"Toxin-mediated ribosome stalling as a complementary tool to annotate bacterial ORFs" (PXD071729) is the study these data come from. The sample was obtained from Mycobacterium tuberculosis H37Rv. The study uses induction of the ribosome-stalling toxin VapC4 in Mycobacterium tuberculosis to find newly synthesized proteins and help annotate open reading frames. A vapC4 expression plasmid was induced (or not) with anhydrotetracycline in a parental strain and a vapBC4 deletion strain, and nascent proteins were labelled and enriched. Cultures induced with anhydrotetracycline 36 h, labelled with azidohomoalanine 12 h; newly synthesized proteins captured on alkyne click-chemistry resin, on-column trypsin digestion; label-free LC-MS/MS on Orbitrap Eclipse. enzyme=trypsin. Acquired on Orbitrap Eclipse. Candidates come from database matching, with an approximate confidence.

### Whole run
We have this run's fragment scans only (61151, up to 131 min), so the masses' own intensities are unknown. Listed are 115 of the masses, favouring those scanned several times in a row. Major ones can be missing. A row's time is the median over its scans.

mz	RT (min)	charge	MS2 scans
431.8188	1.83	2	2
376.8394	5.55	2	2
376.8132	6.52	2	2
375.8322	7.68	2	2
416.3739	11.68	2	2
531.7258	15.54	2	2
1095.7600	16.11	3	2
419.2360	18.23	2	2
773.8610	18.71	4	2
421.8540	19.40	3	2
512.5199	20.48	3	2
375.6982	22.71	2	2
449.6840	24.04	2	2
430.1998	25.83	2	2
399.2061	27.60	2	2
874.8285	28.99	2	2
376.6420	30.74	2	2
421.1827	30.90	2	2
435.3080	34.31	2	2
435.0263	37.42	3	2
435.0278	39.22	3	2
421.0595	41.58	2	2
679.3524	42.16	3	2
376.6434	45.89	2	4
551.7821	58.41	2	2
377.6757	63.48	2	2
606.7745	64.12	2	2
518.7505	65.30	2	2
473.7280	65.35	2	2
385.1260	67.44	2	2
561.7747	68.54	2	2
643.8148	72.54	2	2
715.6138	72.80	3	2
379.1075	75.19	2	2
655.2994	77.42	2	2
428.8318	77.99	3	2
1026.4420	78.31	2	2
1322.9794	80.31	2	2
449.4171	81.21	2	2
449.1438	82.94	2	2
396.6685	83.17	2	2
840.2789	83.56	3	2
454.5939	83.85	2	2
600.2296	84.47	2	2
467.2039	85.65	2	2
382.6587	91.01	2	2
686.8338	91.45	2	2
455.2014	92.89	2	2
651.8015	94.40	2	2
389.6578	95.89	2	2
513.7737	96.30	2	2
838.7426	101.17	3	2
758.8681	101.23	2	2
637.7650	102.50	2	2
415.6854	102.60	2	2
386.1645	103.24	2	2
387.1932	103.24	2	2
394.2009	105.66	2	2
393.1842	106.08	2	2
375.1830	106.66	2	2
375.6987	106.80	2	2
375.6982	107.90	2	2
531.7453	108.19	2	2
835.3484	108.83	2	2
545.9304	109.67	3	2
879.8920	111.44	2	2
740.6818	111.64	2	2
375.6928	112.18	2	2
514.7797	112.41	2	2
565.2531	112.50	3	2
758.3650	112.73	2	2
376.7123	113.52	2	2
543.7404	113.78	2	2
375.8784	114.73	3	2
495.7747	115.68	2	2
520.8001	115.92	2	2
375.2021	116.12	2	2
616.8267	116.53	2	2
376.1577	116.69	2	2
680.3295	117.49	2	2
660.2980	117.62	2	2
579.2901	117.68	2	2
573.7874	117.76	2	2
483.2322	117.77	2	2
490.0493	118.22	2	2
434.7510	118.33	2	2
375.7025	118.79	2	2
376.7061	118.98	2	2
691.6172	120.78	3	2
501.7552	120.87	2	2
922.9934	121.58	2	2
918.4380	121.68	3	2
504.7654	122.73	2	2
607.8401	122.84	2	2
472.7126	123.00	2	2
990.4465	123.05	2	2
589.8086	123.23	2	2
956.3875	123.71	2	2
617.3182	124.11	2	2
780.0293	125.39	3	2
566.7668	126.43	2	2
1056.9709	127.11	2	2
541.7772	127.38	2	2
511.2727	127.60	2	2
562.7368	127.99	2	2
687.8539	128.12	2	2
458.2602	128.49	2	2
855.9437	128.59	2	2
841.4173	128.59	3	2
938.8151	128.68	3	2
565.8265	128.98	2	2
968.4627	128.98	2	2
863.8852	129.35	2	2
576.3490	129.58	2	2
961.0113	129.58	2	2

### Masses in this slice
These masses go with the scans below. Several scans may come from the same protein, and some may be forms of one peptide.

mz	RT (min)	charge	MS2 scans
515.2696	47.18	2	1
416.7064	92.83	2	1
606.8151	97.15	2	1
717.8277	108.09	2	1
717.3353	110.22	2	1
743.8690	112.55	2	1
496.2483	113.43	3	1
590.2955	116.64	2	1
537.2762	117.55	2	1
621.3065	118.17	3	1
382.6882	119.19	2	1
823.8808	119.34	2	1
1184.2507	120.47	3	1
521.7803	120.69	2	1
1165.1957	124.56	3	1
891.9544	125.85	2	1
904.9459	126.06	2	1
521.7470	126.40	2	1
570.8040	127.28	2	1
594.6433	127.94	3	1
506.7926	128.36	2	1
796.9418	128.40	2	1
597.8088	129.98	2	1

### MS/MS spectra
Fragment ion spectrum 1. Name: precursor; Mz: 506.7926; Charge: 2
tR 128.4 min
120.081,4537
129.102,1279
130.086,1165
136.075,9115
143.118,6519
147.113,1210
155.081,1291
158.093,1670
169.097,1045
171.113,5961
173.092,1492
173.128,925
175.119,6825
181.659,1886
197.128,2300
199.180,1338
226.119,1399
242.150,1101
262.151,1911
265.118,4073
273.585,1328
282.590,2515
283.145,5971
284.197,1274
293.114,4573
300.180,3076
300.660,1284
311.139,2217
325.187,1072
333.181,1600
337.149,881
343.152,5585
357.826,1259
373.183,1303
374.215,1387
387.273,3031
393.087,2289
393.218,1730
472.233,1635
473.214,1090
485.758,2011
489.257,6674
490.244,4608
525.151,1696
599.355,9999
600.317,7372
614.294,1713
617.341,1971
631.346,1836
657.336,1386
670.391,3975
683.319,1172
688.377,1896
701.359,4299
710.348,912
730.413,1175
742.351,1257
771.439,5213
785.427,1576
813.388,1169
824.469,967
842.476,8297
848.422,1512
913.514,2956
Potential peptides:
* VAATAPDLVR, 99%
Source protein: Prephenate dehydrogenase (tyrA, O69721)
What each peak is: y1 (175.119); y3 (387.273); y5 (599.355); y5(2+) (300.180); y6 (670.391); y7 (771.439); y8 (842.476); y9 (913.514); b2 (171.113); b3 (242.150); y1-NH3 (158.093); y8-H2O (824.469); b4-H2O (325.187); a2 (143.118)

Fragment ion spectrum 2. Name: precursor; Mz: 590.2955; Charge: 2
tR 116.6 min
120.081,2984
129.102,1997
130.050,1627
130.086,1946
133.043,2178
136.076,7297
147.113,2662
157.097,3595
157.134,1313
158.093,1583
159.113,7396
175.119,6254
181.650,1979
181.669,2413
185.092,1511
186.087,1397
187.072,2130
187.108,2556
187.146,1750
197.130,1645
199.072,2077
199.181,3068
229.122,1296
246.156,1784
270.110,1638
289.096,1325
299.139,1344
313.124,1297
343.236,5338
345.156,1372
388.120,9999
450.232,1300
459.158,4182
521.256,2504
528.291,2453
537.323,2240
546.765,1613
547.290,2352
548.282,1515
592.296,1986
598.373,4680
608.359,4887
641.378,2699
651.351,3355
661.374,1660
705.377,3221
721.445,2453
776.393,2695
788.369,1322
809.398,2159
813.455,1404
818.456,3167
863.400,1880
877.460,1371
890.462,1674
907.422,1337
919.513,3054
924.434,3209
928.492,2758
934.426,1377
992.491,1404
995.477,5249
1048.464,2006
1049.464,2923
Potential peptides:
* [Gln->pyro-Glu]-QEM[Oxidation]ALAGHPVK, 99%
Source protein: Putative oxidoreductase SadH (Rv1245c, O50460)
What each peak is: y1 (147.113); y3 (343.236); y5 (537.323); y6 (608.359); y7 (721.445); b3 (388.120); b4 (459.158); b9 (934.426); y1-H2O (129.102); y1-NH3 (130.086)

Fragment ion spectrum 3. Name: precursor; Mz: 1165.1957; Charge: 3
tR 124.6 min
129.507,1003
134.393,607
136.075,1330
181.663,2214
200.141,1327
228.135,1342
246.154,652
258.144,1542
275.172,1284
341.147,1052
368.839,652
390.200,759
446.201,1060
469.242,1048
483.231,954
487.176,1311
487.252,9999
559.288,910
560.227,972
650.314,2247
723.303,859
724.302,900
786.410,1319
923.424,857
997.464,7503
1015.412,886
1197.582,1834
Potential peptides:
* GTDTGQAC[Carbamidomethyl]QIQM[Oxidation]SDPAYNINISLPSYYPDQK as its M+2 isotope, 50%
Source protein: Immunogenic protein MPT64 (mpt64, P9WIN9), if the peptide is right
What each peak is: y2 (275.172); y3 (390.200); y4 (487.252); y5 (650.314); y8 (997.464); y10 (1197.582); b6 (560.227); y2-NH3 (258.144); y4-H2O (469.242); b10-NH3 (1015.412); internal NI-CO (200.141); internal NI (228.135); internal PDQ (341.147); internal PAYN (446.201); internal PAYNI (559.288); internal PSYYPD (723.303); imm. Y (136.075); internal PSYYPD iso1 (724.302)

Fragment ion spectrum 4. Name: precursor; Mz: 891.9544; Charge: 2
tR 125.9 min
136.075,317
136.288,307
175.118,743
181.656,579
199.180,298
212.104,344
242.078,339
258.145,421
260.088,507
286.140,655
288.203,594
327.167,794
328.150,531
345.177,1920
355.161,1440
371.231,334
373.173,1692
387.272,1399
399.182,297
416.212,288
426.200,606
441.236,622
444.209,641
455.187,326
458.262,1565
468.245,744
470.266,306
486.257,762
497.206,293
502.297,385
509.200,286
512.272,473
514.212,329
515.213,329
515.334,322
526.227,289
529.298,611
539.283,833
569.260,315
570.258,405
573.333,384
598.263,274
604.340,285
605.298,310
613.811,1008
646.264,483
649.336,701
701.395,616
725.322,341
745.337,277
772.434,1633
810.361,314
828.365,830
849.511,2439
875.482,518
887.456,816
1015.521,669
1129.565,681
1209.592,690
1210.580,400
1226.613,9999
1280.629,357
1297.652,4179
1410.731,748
Potential peptides:
* SN[Deamidated]GLIAPNQDAQADVLR, 98%
Source protein: Polyketide synthase Pks13 (pks13, I6X8D2)
What each peak is: y1 (175.118); y2 (288.203); y3 (387.272); y4 (502.297); y5 (573.333); y6 (701.395); y7 (772.434); y8 (887.456); y9 (1015.521); y10 (1129.565); y11 (1226.613); y11(2+) (613.811); y12 (1297.652); y12(2+) (649.336); y13 (1410.731); b3 (260.088); b4 (373.173); b5 (486.257); b12 (1210.580); y11-NH3 (1209.592); y11-NH3(2+) (605.298); y12-NH3 (1280.629); b3-H2O (242.078); b4-H2O (355.161); b5-H2O (468.245); b6-H2O (539.283); a4 (345.177); a5 (458.262); internal PN (212.104); internal N[Deamidated]GL (286.140); internal PNQD (455.187); internal PNQDA (526.227)

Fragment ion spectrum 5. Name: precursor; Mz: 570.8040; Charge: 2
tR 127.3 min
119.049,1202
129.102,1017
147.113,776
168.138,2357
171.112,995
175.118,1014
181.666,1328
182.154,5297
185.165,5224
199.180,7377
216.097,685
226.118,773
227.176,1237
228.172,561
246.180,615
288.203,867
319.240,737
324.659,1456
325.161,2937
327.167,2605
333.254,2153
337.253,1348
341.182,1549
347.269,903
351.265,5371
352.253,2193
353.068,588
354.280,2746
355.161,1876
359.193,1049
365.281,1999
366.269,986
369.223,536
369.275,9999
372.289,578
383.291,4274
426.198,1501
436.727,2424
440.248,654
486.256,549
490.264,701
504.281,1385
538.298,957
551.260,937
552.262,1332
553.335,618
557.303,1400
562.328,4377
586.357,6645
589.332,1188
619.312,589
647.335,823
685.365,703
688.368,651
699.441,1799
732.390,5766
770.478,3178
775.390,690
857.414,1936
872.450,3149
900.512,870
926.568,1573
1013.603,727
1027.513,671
Potential peptides:
* IGIGDQPAVDR, 90%
Source protein: ESX-1 secretion system protein EccCa1 (eccCa1, P9WNB3)
What each peak is: y1 (175.118); y5 (557.303); y6 (685.365); y8 (857.414); y10 (1027.513); b2 (171.112)
Probable co-eluting peptide: QSGVALPGSVVK (2+, m/z 571.33): y1 (147.113); b2 (216.097); y2 (246.180); y6 (586.357); y7 (699.441); y8 (770.478); y10 (926.568); y11 (1013.603)

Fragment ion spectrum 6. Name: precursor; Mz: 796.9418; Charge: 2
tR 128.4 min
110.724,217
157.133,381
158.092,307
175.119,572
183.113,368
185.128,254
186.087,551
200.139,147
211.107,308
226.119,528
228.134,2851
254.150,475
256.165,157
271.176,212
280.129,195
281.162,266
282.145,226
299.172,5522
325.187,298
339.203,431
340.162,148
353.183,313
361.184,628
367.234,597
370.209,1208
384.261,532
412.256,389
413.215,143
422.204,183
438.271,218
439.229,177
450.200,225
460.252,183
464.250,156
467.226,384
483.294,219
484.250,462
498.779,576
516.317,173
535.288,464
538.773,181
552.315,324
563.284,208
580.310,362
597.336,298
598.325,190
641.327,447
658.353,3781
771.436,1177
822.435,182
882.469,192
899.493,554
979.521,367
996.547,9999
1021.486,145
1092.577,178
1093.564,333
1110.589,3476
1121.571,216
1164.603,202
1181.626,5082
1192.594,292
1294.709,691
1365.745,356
Potential peptides:
* INAIANPQLPTVGER, 99%
Source protein: Polyribonucleotide nucleotidyltransferase (pnp, P9WI57)
What each peak is: y1 (175.119); y3 (361.184); y4 (460.252); y6 (658.353); y7 (771.436); y8 (899.493); y9 (996.547); y9(2+) (498.779); y10 (1110.589); y11 (1181.626); y12 (1294.709); y13 (1365.745); b2 (228.134); b3 (299.172); b4 (412.256); b5 (483.294); b6 (597.336); y1-NH3 (158.092); y6-NH3 (641.327); y8-NH3 (882.469); y9-NH3 (979.521); y10-H2O (1092.577); y10-NH3 (1093.564); y11-NH3 (1164.603); b2-NH3 (211.107); b3-H2O (281.162); b3-NH3 (282.145); b6-NH3 (580.310); a2 (200.139); a3 (271.176); a4 (384.261); internal AI-CO (157.133); internal AI (185.128); internal NA (186.087); internal PQ (226.119); internal AIA (256.165); internal PQL (339.203); internal NPQ (340.162); internal NAIA (370.209)

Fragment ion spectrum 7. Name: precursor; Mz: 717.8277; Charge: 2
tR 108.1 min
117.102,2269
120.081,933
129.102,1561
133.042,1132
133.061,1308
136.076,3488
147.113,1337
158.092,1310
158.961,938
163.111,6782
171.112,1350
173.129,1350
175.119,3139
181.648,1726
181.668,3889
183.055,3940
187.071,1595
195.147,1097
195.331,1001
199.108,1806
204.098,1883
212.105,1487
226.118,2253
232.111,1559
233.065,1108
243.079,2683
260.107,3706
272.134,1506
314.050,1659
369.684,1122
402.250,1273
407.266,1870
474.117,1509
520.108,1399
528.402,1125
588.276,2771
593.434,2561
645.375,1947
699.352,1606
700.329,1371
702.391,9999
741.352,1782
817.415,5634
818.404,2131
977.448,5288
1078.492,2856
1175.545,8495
Potential peptides:
* VC[Carbamidomethyl]PTC[Carbamidomethyl]N[Deamidated]GSGVINR, 99%
Source protein: Chaperone protein DnaJ 1 (dnaJ1, P9WNV9)
What each peak is: y1 (175.119); y3 (402.250); y6 (645.375); y7 (702.391); y8 (817.415); y9 (977.448); y10 (1078.492); y11 (1175.545); y11(2+) (588.276); b2 (260.107); y1-NH3 (158.092); y2-NH3 (272.134); a2 (232.111); internal PT-CO (171.112); internal PT (199.108); imm. C(cam) (133.042)

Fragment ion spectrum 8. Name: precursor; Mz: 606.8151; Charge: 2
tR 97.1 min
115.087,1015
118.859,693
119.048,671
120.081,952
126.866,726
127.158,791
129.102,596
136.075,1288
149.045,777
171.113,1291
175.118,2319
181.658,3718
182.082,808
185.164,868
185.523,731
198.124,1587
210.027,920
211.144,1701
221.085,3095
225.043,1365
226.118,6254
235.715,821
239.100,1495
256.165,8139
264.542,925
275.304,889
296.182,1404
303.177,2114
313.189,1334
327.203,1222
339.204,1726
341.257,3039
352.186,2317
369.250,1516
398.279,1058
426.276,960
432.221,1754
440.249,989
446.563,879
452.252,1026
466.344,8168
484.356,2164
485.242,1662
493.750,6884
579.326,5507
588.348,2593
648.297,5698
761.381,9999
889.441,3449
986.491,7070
Potential peptides:
* [Acetyl]-ALPQLTDEQR, 99%
Source protein: Integration host factor (mihF, P71658)
What each peak is: y1 (175.118); y2 (303.177); y3 (432.221); y5 (648.297); y6 (761.381); y7 (889.441); y8 (986.491); y8(2+) (493.750); b4 (452.252); y8-NH3(2+) (485.242); internal LPQ (339.204); internal PQLT (440.249)

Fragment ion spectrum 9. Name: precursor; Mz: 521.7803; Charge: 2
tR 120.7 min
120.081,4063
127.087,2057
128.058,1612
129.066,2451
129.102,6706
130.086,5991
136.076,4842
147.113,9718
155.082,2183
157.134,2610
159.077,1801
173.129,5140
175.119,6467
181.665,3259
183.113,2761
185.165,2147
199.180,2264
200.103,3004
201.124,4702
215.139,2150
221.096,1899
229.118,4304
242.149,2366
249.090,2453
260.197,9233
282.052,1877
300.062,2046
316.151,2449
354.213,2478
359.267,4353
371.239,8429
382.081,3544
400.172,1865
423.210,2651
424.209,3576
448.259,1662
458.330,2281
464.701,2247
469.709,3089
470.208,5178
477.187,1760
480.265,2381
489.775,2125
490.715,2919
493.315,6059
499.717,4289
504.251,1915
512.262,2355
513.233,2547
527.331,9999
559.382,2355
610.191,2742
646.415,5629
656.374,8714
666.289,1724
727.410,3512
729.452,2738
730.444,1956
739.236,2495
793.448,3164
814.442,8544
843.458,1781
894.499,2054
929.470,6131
Potential peptides:
* LDSAEGVPVR, 99%
Source protein: Phage-related replication protein (Rv0923c, I6XWK6)
What each peak is: y1 (175.119); y3 (371.239); y5 (527.331); y6 (656.374); y7 (727.410); y8 (814.442); y9 (929.470); b2 (229.118); b3 (316.151); y3-NH3 (354.213); a2 (201.124)

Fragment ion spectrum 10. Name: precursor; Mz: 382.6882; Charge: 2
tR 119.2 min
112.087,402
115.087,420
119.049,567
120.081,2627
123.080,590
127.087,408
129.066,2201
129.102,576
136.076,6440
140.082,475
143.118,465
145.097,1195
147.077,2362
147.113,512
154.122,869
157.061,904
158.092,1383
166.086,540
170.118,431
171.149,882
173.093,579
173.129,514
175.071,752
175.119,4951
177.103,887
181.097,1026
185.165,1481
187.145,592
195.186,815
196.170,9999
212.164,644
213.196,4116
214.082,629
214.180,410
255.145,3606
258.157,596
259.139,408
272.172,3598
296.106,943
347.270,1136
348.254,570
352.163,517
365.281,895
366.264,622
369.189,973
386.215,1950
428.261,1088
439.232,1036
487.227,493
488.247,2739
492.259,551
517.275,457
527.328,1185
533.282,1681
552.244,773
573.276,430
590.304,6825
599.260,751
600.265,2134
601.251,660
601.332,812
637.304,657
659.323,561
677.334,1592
Potential peptides:
* SSGFNPR, 99%
Source protein: Chaperone protein DnaJ 1 (dnaJ1, P9WNV9)
What each peak is: y1 (175.119); y2 (272.172); y3 (386.215); y4 (533.282); y5 (590.304); y6 (677.334); b2 (175.071); y1-NH3 (158.092); y2-NH3 (255.145); y3-NH3 (369.189); y5-NH3 (573.276); y6-H2O (659.323); b2-H2O (157.061); b3-H2O (214.082); a2 (147.077); imm. R-NH3 (112.087); imm. F (120.081)

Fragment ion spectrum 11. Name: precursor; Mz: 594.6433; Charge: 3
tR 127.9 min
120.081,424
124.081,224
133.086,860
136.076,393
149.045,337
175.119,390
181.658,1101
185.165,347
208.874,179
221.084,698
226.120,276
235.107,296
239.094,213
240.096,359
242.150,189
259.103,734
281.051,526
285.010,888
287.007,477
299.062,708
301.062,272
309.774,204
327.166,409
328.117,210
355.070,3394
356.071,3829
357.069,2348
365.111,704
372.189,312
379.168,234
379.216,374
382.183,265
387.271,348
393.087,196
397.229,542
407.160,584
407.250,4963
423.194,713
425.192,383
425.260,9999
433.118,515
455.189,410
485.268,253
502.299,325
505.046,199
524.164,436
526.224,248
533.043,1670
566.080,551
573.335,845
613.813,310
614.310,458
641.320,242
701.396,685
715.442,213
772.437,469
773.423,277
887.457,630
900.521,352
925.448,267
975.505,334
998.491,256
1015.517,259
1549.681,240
Relative to scan 4, this peptide measures about 0.99 Da lighter. The peaks in common include that scan's y3, y4, y5, y6, y7, y8, y9 and y11(2+). Shifted by that mass: that scan's b3 to 259.103, b4 to 372.189, b5 to 485.268.
Potential peptides:
* SNGLIAPNQDAQADVLR, 90%
Source protein: Polyketide synthase Pks13 (pks13, I6X8D2)
What each peak is: y1 (175.119); y3 (387.271); y4 (502.299); y5 (573.335); y6 (701.396); y7 (772.437); y8 (887.457); y9 (1015.517); y11(2+) (613.813); b3 (259.103); b4 (372.189); b5 (485.268); y9-NH3 (998.491); y11(2+) iso1 (614.310)

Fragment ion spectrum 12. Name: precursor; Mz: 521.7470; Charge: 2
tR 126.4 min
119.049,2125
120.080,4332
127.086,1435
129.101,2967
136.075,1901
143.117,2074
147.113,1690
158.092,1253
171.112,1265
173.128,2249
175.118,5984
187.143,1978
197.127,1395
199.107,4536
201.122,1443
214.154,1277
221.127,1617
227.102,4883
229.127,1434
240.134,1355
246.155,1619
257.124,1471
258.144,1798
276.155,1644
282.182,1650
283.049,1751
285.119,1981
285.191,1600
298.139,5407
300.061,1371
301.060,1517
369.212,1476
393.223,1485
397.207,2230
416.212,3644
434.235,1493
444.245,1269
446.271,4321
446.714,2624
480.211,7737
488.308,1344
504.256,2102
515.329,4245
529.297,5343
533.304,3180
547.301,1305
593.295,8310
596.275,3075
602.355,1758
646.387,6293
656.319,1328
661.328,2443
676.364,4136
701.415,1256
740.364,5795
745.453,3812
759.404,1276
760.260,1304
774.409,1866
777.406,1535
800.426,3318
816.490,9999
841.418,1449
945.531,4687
Potential peptides:
* GGSTFLGM[Oxidation]EK, 99%
Source protein: ESX-1 secretion system protein EccCa1 (eccCa1, P9WNB3)
What each peak is: y1 (147.113); y2 (276.155); y4 (480.211); y5 (593.295); y6 (740.364); y7 (841.418); y1-H2O (129.101); y2-H2O (258.144); y4-CH4SO (416.212); y5-CH4SO (529.297); y6-CH4SO (676.364); b4-H2O (285.119); imm. F (120.080)

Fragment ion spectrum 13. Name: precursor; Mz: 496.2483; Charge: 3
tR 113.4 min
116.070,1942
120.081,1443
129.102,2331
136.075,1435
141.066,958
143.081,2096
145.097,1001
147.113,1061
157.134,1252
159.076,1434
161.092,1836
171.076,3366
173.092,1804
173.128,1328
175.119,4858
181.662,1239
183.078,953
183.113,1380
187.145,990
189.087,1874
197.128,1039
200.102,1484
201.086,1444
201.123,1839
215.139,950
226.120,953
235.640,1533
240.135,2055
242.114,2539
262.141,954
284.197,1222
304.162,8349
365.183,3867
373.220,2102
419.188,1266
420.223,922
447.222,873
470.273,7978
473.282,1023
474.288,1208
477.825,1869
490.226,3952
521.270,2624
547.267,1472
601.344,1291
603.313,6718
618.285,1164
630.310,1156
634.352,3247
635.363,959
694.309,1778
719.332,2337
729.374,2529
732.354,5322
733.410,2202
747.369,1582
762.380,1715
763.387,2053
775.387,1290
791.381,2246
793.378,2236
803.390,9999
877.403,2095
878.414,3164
Potential peptides:
* ASGPQDYANIPPTR, 90%
Source protein: Polyketide synthase Pks13 (pks13, I6X8D2)
What each peak is: y1 (175.119); y3 (373.220); y4 (470.273); y4(2+) (235.640); b2 (159.076); b2-H2O (141.066); imm. Y (136.075)

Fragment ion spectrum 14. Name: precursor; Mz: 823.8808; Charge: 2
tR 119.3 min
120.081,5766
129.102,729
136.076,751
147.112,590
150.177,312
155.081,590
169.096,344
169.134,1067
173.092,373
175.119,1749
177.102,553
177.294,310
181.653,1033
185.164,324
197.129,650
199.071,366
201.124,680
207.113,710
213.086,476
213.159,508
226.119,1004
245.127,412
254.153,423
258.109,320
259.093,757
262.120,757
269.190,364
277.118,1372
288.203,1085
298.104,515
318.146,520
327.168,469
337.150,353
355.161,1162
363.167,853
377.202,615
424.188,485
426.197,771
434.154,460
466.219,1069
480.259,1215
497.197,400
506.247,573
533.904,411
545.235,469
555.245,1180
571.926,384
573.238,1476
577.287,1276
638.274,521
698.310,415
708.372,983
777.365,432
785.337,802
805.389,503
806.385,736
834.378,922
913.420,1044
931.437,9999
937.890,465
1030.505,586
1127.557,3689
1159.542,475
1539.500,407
Potential peptides:
* GGFEEPVPGAEAETEK, 99%
Source protein: Probable conserved membrane protein (Rv0227c, P96409)
What each peak is: y1 (147.112); y3 (377.202); y4 (506.247); y5 (577.287); y7 (777.365); y8 (834.378); y9 (931.437); y9(2+) (466.219); y10 (1030.505); y11 (1127.557); b3 (262.120); y1-H2O (129.102); y9-H2O (913.420); b7-H2O (698.310); internal PG (155.081); internal PV-CO (169.134); internal PV (197.129); internal PGA (226.119); internal GAE (258.109); internal EE (259.093); internal FE (277.118); internal PGAE (355.161); internal PGAEA (426.197); imm. F (120.081)

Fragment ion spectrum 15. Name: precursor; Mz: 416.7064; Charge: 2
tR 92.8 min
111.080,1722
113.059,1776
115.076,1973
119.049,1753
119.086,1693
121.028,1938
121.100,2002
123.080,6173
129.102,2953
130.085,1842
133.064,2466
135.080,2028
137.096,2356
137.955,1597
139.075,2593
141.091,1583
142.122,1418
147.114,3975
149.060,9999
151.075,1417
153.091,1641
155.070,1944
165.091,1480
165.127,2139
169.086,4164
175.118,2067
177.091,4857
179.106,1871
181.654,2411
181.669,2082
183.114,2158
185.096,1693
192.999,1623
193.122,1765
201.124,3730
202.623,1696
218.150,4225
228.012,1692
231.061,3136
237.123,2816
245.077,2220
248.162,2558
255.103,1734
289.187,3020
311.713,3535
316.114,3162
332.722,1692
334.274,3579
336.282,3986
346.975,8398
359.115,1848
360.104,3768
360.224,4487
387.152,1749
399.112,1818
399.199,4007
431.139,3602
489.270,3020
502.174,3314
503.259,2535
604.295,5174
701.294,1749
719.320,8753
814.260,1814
Potential peptides:
* LDDEAAAK, 99%
Source protein: Polyketide synthase Pks13 (pks13, I6X8D2)
What each peak is: y1 (147.114); y2 (218.150); y3 (289.187); y4 (360.224); y5 (489.270); y6 (604.295); y7 (719.320); y1-H2O (129.102); y1-NH3 (130.085); a2 (201.124); internal DEA (316.114); internal DDE (360.104); internal DEAA (387.152); internal DDEA (431.139)

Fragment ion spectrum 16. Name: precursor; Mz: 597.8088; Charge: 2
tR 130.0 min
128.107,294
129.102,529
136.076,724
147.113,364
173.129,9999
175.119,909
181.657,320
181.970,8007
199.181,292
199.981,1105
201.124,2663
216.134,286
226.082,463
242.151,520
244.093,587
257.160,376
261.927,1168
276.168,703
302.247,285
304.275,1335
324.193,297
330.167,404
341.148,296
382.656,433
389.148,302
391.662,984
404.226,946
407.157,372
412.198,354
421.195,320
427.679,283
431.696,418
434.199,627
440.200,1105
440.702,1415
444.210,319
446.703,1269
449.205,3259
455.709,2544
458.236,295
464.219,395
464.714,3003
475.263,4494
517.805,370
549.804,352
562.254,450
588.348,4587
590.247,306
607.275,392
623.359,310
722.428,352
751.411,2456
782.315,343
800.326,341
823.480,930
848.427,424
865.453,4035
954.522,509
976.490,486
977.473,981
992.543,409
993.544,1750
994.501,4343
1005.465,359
Potential peptides:
* SLENYIAQTR, 99%
Source protein: Immunogenic protein MPT64 (mpt64, P9WIN9)
What each peak is: y1 (175.119); y2 (276.168); y3 (404.226); y4 (475.263); y5 (588.348); y6 (751.411); y7 (865.453); y8 (994.501); b2 (201.124); b3 (330.167); b4 (444.210); b5 (607.275); y4-NH3 (458.236); y7-NH3 (848.427); y8-H2O (976.490); y8-NH3 (977.473); b5-NH3 (590.247); a2 (173.129); internal EN-H2O (226.082); internal EN (244.093); internal ENY-H2O (389.148); internal ENY (407.157); imm. Y (136.076)

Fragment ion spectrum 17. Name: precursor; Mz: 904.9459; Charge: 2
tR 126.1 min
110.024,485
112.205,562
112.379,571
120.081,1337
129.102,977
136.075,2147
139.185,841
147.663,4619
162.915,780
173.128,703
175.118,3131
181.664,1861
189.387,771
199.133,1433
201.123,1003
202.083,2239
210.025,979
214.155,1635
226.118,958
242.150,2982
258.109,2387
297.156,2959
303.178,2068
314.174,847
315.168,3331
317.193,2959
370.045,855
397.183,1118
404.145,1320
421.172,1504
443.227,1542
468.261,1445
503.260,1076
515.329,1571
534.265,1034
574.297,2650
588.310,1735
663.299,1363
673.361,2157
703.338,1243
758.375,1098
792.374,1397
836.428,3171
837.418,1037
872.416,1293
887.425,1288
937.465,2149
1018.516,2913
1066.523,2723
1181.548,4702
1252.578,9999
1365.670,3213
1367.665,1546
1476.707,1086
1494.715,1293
Potential peptides:
* NSIQIADETYVAADAAR as its M+1 isotope, 99%
Source protein: Polyketide cyclase / dehydrase and lipid transport (Rv2186c, O53520)
What each peak is: y1 (175.118); y3 (317.193); y5 (503.260); y6 (574.297); y7 (673.361); y8 (836.428); y9 (937.465); y10 (1066.523); y11 (1181.548); y12 (1252.578); y13 (1365.670); b2 (202.083); b3 (315.168); b4 (443.227); y14-NH3 (1476.707); b3-H2O (297.156); internal SI-CO (173.128); internal SI (201.123); internal IQ-CO (214.155); internal IQ (242.150); internal AAD (258.109); imm. Y (136.075)

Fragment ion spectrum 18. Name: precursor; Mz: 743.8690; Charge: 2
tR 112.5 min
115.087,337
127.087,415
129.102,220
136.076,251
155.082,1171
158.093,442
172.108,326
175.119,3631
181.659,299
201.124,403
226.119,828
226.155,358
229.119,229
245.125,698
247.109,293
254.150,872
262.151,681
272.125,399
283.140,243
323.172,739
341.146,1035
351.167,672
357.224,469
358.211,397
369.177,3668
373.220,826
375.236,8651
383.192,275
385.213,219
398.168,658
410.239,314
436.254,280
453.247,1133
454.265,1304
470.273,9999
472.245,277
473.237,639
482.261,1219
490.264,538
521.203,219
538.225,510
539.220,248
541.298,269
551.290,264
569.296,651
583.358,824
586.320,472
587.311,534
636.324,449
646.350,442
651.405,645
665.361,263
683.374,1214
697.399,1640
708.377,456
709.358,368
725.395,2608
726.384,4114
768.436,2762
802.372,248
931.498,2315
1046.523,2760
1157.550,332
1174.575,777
The same neutral mass as scan 13, in a different charge state. Recurring here: scan 13's y1, y3 and y4.
Potential peptides:
* ASGPQDYANIPPTR, 99%
Source protein: Polyketide synthase Pks13 (pks13, I6X8D2)
What each peak is: y1 (175.119); y3 (373.220); y4 (470.273); y5 (583.358); y6 (697.399); y7 (768.436); y8 (931.498); y9 (1046.523); y10 (1174.575); y11(2+) (636.324); y1-NH3 (158.093); y4-NH3 (453.247); y10-NH3 (1157.550); b6-H2O (538.225); internal GP-CO (127.087); internal GP (155.082); internal PQ (226.119); internal GPQ (283.140); internal PQD (341.146); internal GPQD (398.168); imm. Y (136.076)

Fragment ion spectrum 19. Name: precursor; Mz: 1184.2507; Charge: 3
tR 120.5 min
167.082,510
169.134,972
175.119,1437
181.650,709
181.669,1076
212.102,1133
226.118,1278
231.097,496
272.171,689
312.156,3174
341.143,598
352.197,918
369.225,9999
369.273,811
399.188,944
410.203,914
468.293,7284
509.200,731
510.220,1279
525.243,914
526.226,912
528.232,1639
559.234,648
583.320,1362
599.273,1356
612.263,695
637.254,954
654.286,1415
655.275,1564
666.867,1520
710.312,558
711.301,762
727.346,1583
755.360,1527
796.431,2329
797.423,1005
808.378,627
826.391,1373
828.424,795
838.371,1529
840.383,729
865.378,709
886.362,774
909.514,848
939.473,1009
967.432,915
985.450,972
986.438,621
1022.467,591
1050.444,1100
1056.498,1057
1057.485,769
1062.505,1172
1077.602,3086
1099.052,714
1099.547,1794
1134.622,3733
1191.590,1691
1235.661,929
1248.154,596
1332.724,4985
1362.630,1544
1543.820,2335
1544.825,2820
Potential peptides:
* TEPVDSEAGVALPSPQN[Deamidated]GEQPNPTGPALNVDVPPR, 80%
* TEPVDSEAGVALPSPQNGEQPN[Deamidated]PTGPALNVDVPPR, 5%
* TEPVDSEAGVALPSPQNGEQ[Deamidated]PNPTGPALNVDVPPR, 5%
Source protein: Polyketide synthase Pks13 (pks13, I6X8D2)
What each peak is under the best match: y1 (175.119); y2 (272.171); y3 (369.225); y4 (468.293); y5 (583.320); y7 (796.431); y8 (909.514); y10 (1077.602); y11 (1134.622); y12 (1235.661); y13 (1332.724); y13(2+) (666.867); y15 (1543.820); y21(2+) (1099.547); y23(2+) (1191.590); b2 (231.097); b10 (985.450); b11 (1056.498); y3-NH3 (352.197); b10-H2O (967.432); internal PN (212.102); internal PQ (226.118); internal PVD (312.156); internal PQN[Deamidated] (341.143); internal PVDS (399.188); internal PSPQ (410.203); internal PVDSE (528.232); y15 iso1 (1544.825)

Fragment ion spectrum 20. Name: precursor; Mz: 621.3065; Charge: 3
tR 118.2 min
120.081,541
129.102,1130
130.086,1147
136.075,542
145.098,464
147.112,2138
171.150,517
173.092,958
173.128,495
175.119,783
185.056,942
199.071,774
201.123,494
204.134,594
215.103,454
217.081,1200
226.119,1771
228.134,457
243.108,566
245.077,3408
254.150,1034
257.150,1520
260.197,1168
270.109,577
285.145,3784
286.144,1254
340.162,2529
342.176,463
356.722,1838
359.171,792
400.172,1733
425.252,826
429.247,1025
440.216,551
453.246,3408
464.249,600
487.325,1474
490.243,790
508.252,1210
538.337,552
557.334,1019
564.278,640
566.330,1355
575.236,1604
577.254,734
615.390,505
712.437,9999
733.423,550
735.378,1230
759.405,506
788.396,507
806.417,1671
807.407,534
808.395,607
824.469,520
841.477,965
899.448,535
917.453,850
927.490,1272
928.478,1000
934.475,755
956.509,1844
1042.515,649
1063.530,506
Potential peptides:
* ATVGEVGNAEQANINW[Trp->Kynurenin]GK, 40%
Source protein: Large ribosomal subunit protein uL2 (rplB, P9WHA5), if the peptide is right
What each peak is: y1 (147.112); y2 (204.134); y4 (508.252); y6 (735.378); y7 (806.417); y8 (934.475); b2 (173.092); y1-H2O (129.102); y1-NH3 (130.086); y4-H2O (490.243); y8-NH3 (917.453); b3-H2O (254.150); b5-H2O (440.216); a2 (145.098)

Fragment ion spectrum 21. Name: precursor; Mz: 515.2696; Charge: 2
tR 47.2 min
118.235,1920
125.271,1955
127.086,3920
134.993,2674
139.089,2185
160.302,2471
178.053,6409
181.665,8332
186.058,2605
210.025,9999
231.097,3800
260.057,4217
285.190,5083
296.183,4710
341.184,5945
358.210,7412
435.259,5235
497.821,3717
Potential peptides: not identified

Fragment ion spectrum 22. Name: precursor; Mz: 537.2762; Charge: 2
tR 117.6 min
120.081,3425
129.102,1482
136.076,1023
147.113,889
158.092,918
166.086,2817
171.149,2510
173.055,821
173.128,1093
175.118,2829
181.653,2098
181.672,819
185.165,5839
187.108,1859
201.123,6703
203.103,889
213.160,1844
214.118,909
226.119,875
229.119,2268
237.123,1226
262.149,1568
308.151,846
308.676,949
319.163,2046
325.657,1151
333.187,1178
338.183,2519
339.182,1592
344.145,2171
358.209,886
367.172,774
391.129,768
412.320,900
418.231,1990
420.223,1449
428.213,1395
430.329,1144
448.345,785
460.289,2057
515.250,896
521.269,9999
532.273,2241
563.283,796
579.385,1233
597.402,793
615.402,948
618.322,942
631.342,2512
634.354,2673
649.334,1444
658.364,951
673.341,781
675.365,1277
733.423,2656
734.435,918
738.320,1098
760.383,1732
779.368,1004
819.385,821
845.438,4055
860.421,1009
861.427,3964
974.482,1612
Potential peptides:
* VEDVVNVGDK, 99%
Source protein: Polyribonucleotide nucleotidyltransferase (pnp, P9WI57)
What each peak is: y1 (147.113); y3 (319.163); y4 (418.231); y5 (532.273); y6 (631.342); y8 (845.438); y9 (974.482); b2 (229.119); b3 (344.145); y1-H2O (129.102); y5-NH3 (515.250); a2 (201.123); internal DVVN (428.213)

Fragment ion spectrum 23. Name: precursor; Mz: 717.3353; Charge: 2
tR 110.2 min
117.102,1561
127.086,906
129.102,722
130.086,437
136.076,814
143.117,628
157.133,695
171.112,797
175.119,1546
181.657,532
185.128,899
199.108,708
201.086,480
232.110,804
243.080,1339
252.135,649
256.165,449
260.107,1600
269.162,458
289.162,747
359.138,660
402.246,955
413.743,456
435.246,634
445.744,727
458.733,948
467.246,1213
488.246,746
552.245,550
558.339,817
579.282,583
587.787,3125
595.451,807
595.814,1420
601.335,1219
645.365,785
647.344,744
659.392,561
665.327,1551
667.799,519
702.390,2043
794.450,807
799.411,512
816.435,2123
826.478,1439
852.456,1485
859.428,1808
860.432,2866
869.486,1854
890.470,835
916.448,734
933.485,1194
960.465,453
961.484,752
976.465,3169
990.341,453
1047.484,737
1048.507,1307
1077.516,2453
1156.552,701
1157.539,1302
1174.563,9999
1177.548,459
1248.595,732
Against scan 7, the neutral mass is about 0.98 Da lighter. Shared peaks include scan 7's b2, y1, y3, y6 and y7. Shifted by that mass, divided by the ion's charge: that scan's y8 to 816.435, y9 to 976.465, y10 to 1077.516, y11 to 1174.563, y11(2+) to 587.787.
Potential peptides:
* VC[Carbamidomethyl]PTC[Carbamidomethyl]NGSGVINR, 99%
Source protein: Chaperone protein DnaJ 1 (dnaJ1, P9WNV9)
What each peak is: y1 (175.119); y2 (289.162); y3 (402.246); y5 (558.339); y6 (645.365); y7 (702.390); y8 (816.435); y9 (976.465); y10 (1077.516); y11 (1174.563); y11(2+) (587.787); y12(2+) (667.799); b2 (260.107); y8-NH3 (799.411); y11-H2O (1156.552); y11-NH3 (1157.539); a2 (232.110); internal PT-CO (171.112); internal PT (199.108); internal C[Carbamidomethyl]PT (359.138)

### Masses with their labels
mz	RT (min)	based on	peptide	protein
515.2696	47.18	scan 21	unknown	-
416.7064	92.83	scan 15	LDDEAAAK	pks13
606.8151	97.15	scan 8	[Acetyl]-ALPQLTDEQR	mihF
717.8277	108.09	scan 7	VC[Carbamidomethyl]PTC[Carbamidomethyl]N[Deamidated]GSGVINR	dnaJ1
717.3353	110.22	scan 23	VC[Carbamidomethyl]PTC[Carbamidomethyl]NGSGVINR	dnaJ1
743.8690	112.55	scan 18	ASGPQDYANIPPTR	pks13
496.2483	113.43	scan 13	ASGPQDYANIPPTR	pks13
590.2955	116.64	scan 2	[Gln->pyro-Glu]-QEM[Oxidation]ALAGHPVK	Putative oxidoreductase SadH (O50460)
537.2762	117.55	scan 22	VEDVVNVGDK	pnp
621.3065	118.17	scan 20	ATVGEVGNAEQANINW[Trp->Kynurenin]GK (only a guess)	rplB, if the peptide is right
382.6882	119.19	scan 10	SSGFNPR	dnaJ1
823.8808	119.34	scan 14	GGFEEPVPGAEAETEK	Probable conserved membrane protein (P96409)
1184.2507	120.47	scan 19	TEPVDSEAGVALPSPQN[Deamidated]GEQPNPTGPALNVDVPPR (site uncertain)	pks13
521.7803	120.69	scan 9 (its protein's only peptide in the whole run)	LDSAEGVPVR	Phage-related replication protein (I6XWK6) (rests on one peptide)
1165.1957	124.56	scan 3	GTDTGQAC[Carbamidomethyl]QIQM[Oxidation]SDPAYNINISLPSYYPDQK as its M+2 isotope (uncertain)	mpt64, if the peptide is right
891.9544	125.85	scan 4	SN[Deamidated]GLIAPNQDAQADVLR	pks13
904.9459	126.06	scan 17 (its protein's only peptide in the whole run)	NSIQIADETYVAADAAR as its M+1 isotope	Polyketide cyclase / dehydrase and lipid transport (O53520) (rests on one peptide)
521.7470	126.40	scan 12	GGSTFLGM[Oxidation]EK	eccCa1
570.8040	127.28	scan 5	IGIGDQPAVDR	eccCa1
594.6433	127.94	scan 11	SNGLIAPNQDAQADVLR	pks13
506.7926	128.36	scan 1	VAATAPDLVR	tyrA
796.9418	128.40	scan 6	INAIANPQLPTVGER	pnp
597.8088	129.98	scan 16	SLENYIAQTR	mpt64

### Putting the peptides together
- Scans 4, 11, 13, 15, 18 and 19: 4 peptides of Polyketide synthase Pks13 (pks13, I6X8D2). These scans cover residues 388-404, 1048-1061, 1342-1376 and 1405-1412 of its 1733 residues.
- Scans 5 and 12: 2 peptides of ESX-1 secretion system protein EccCa1 (eccCa1, P9WNB3). These scans cover residues 161-171 and 514-523 of its 747 residues.
- Scans 6 and 22: 2 peptides of Polyribonucleotide nucleotidyltransferase (pnp, P9WI57). These scans cover residues 654-668 and 707-716 of its 752 residues.
- Scans 7, 10 and 23: 2 peptides of Chaperone protein DnaJ 1 (dnaJ1, P9WNV9). These scans cover residues 193-205 and 382-388 of its 395 residues.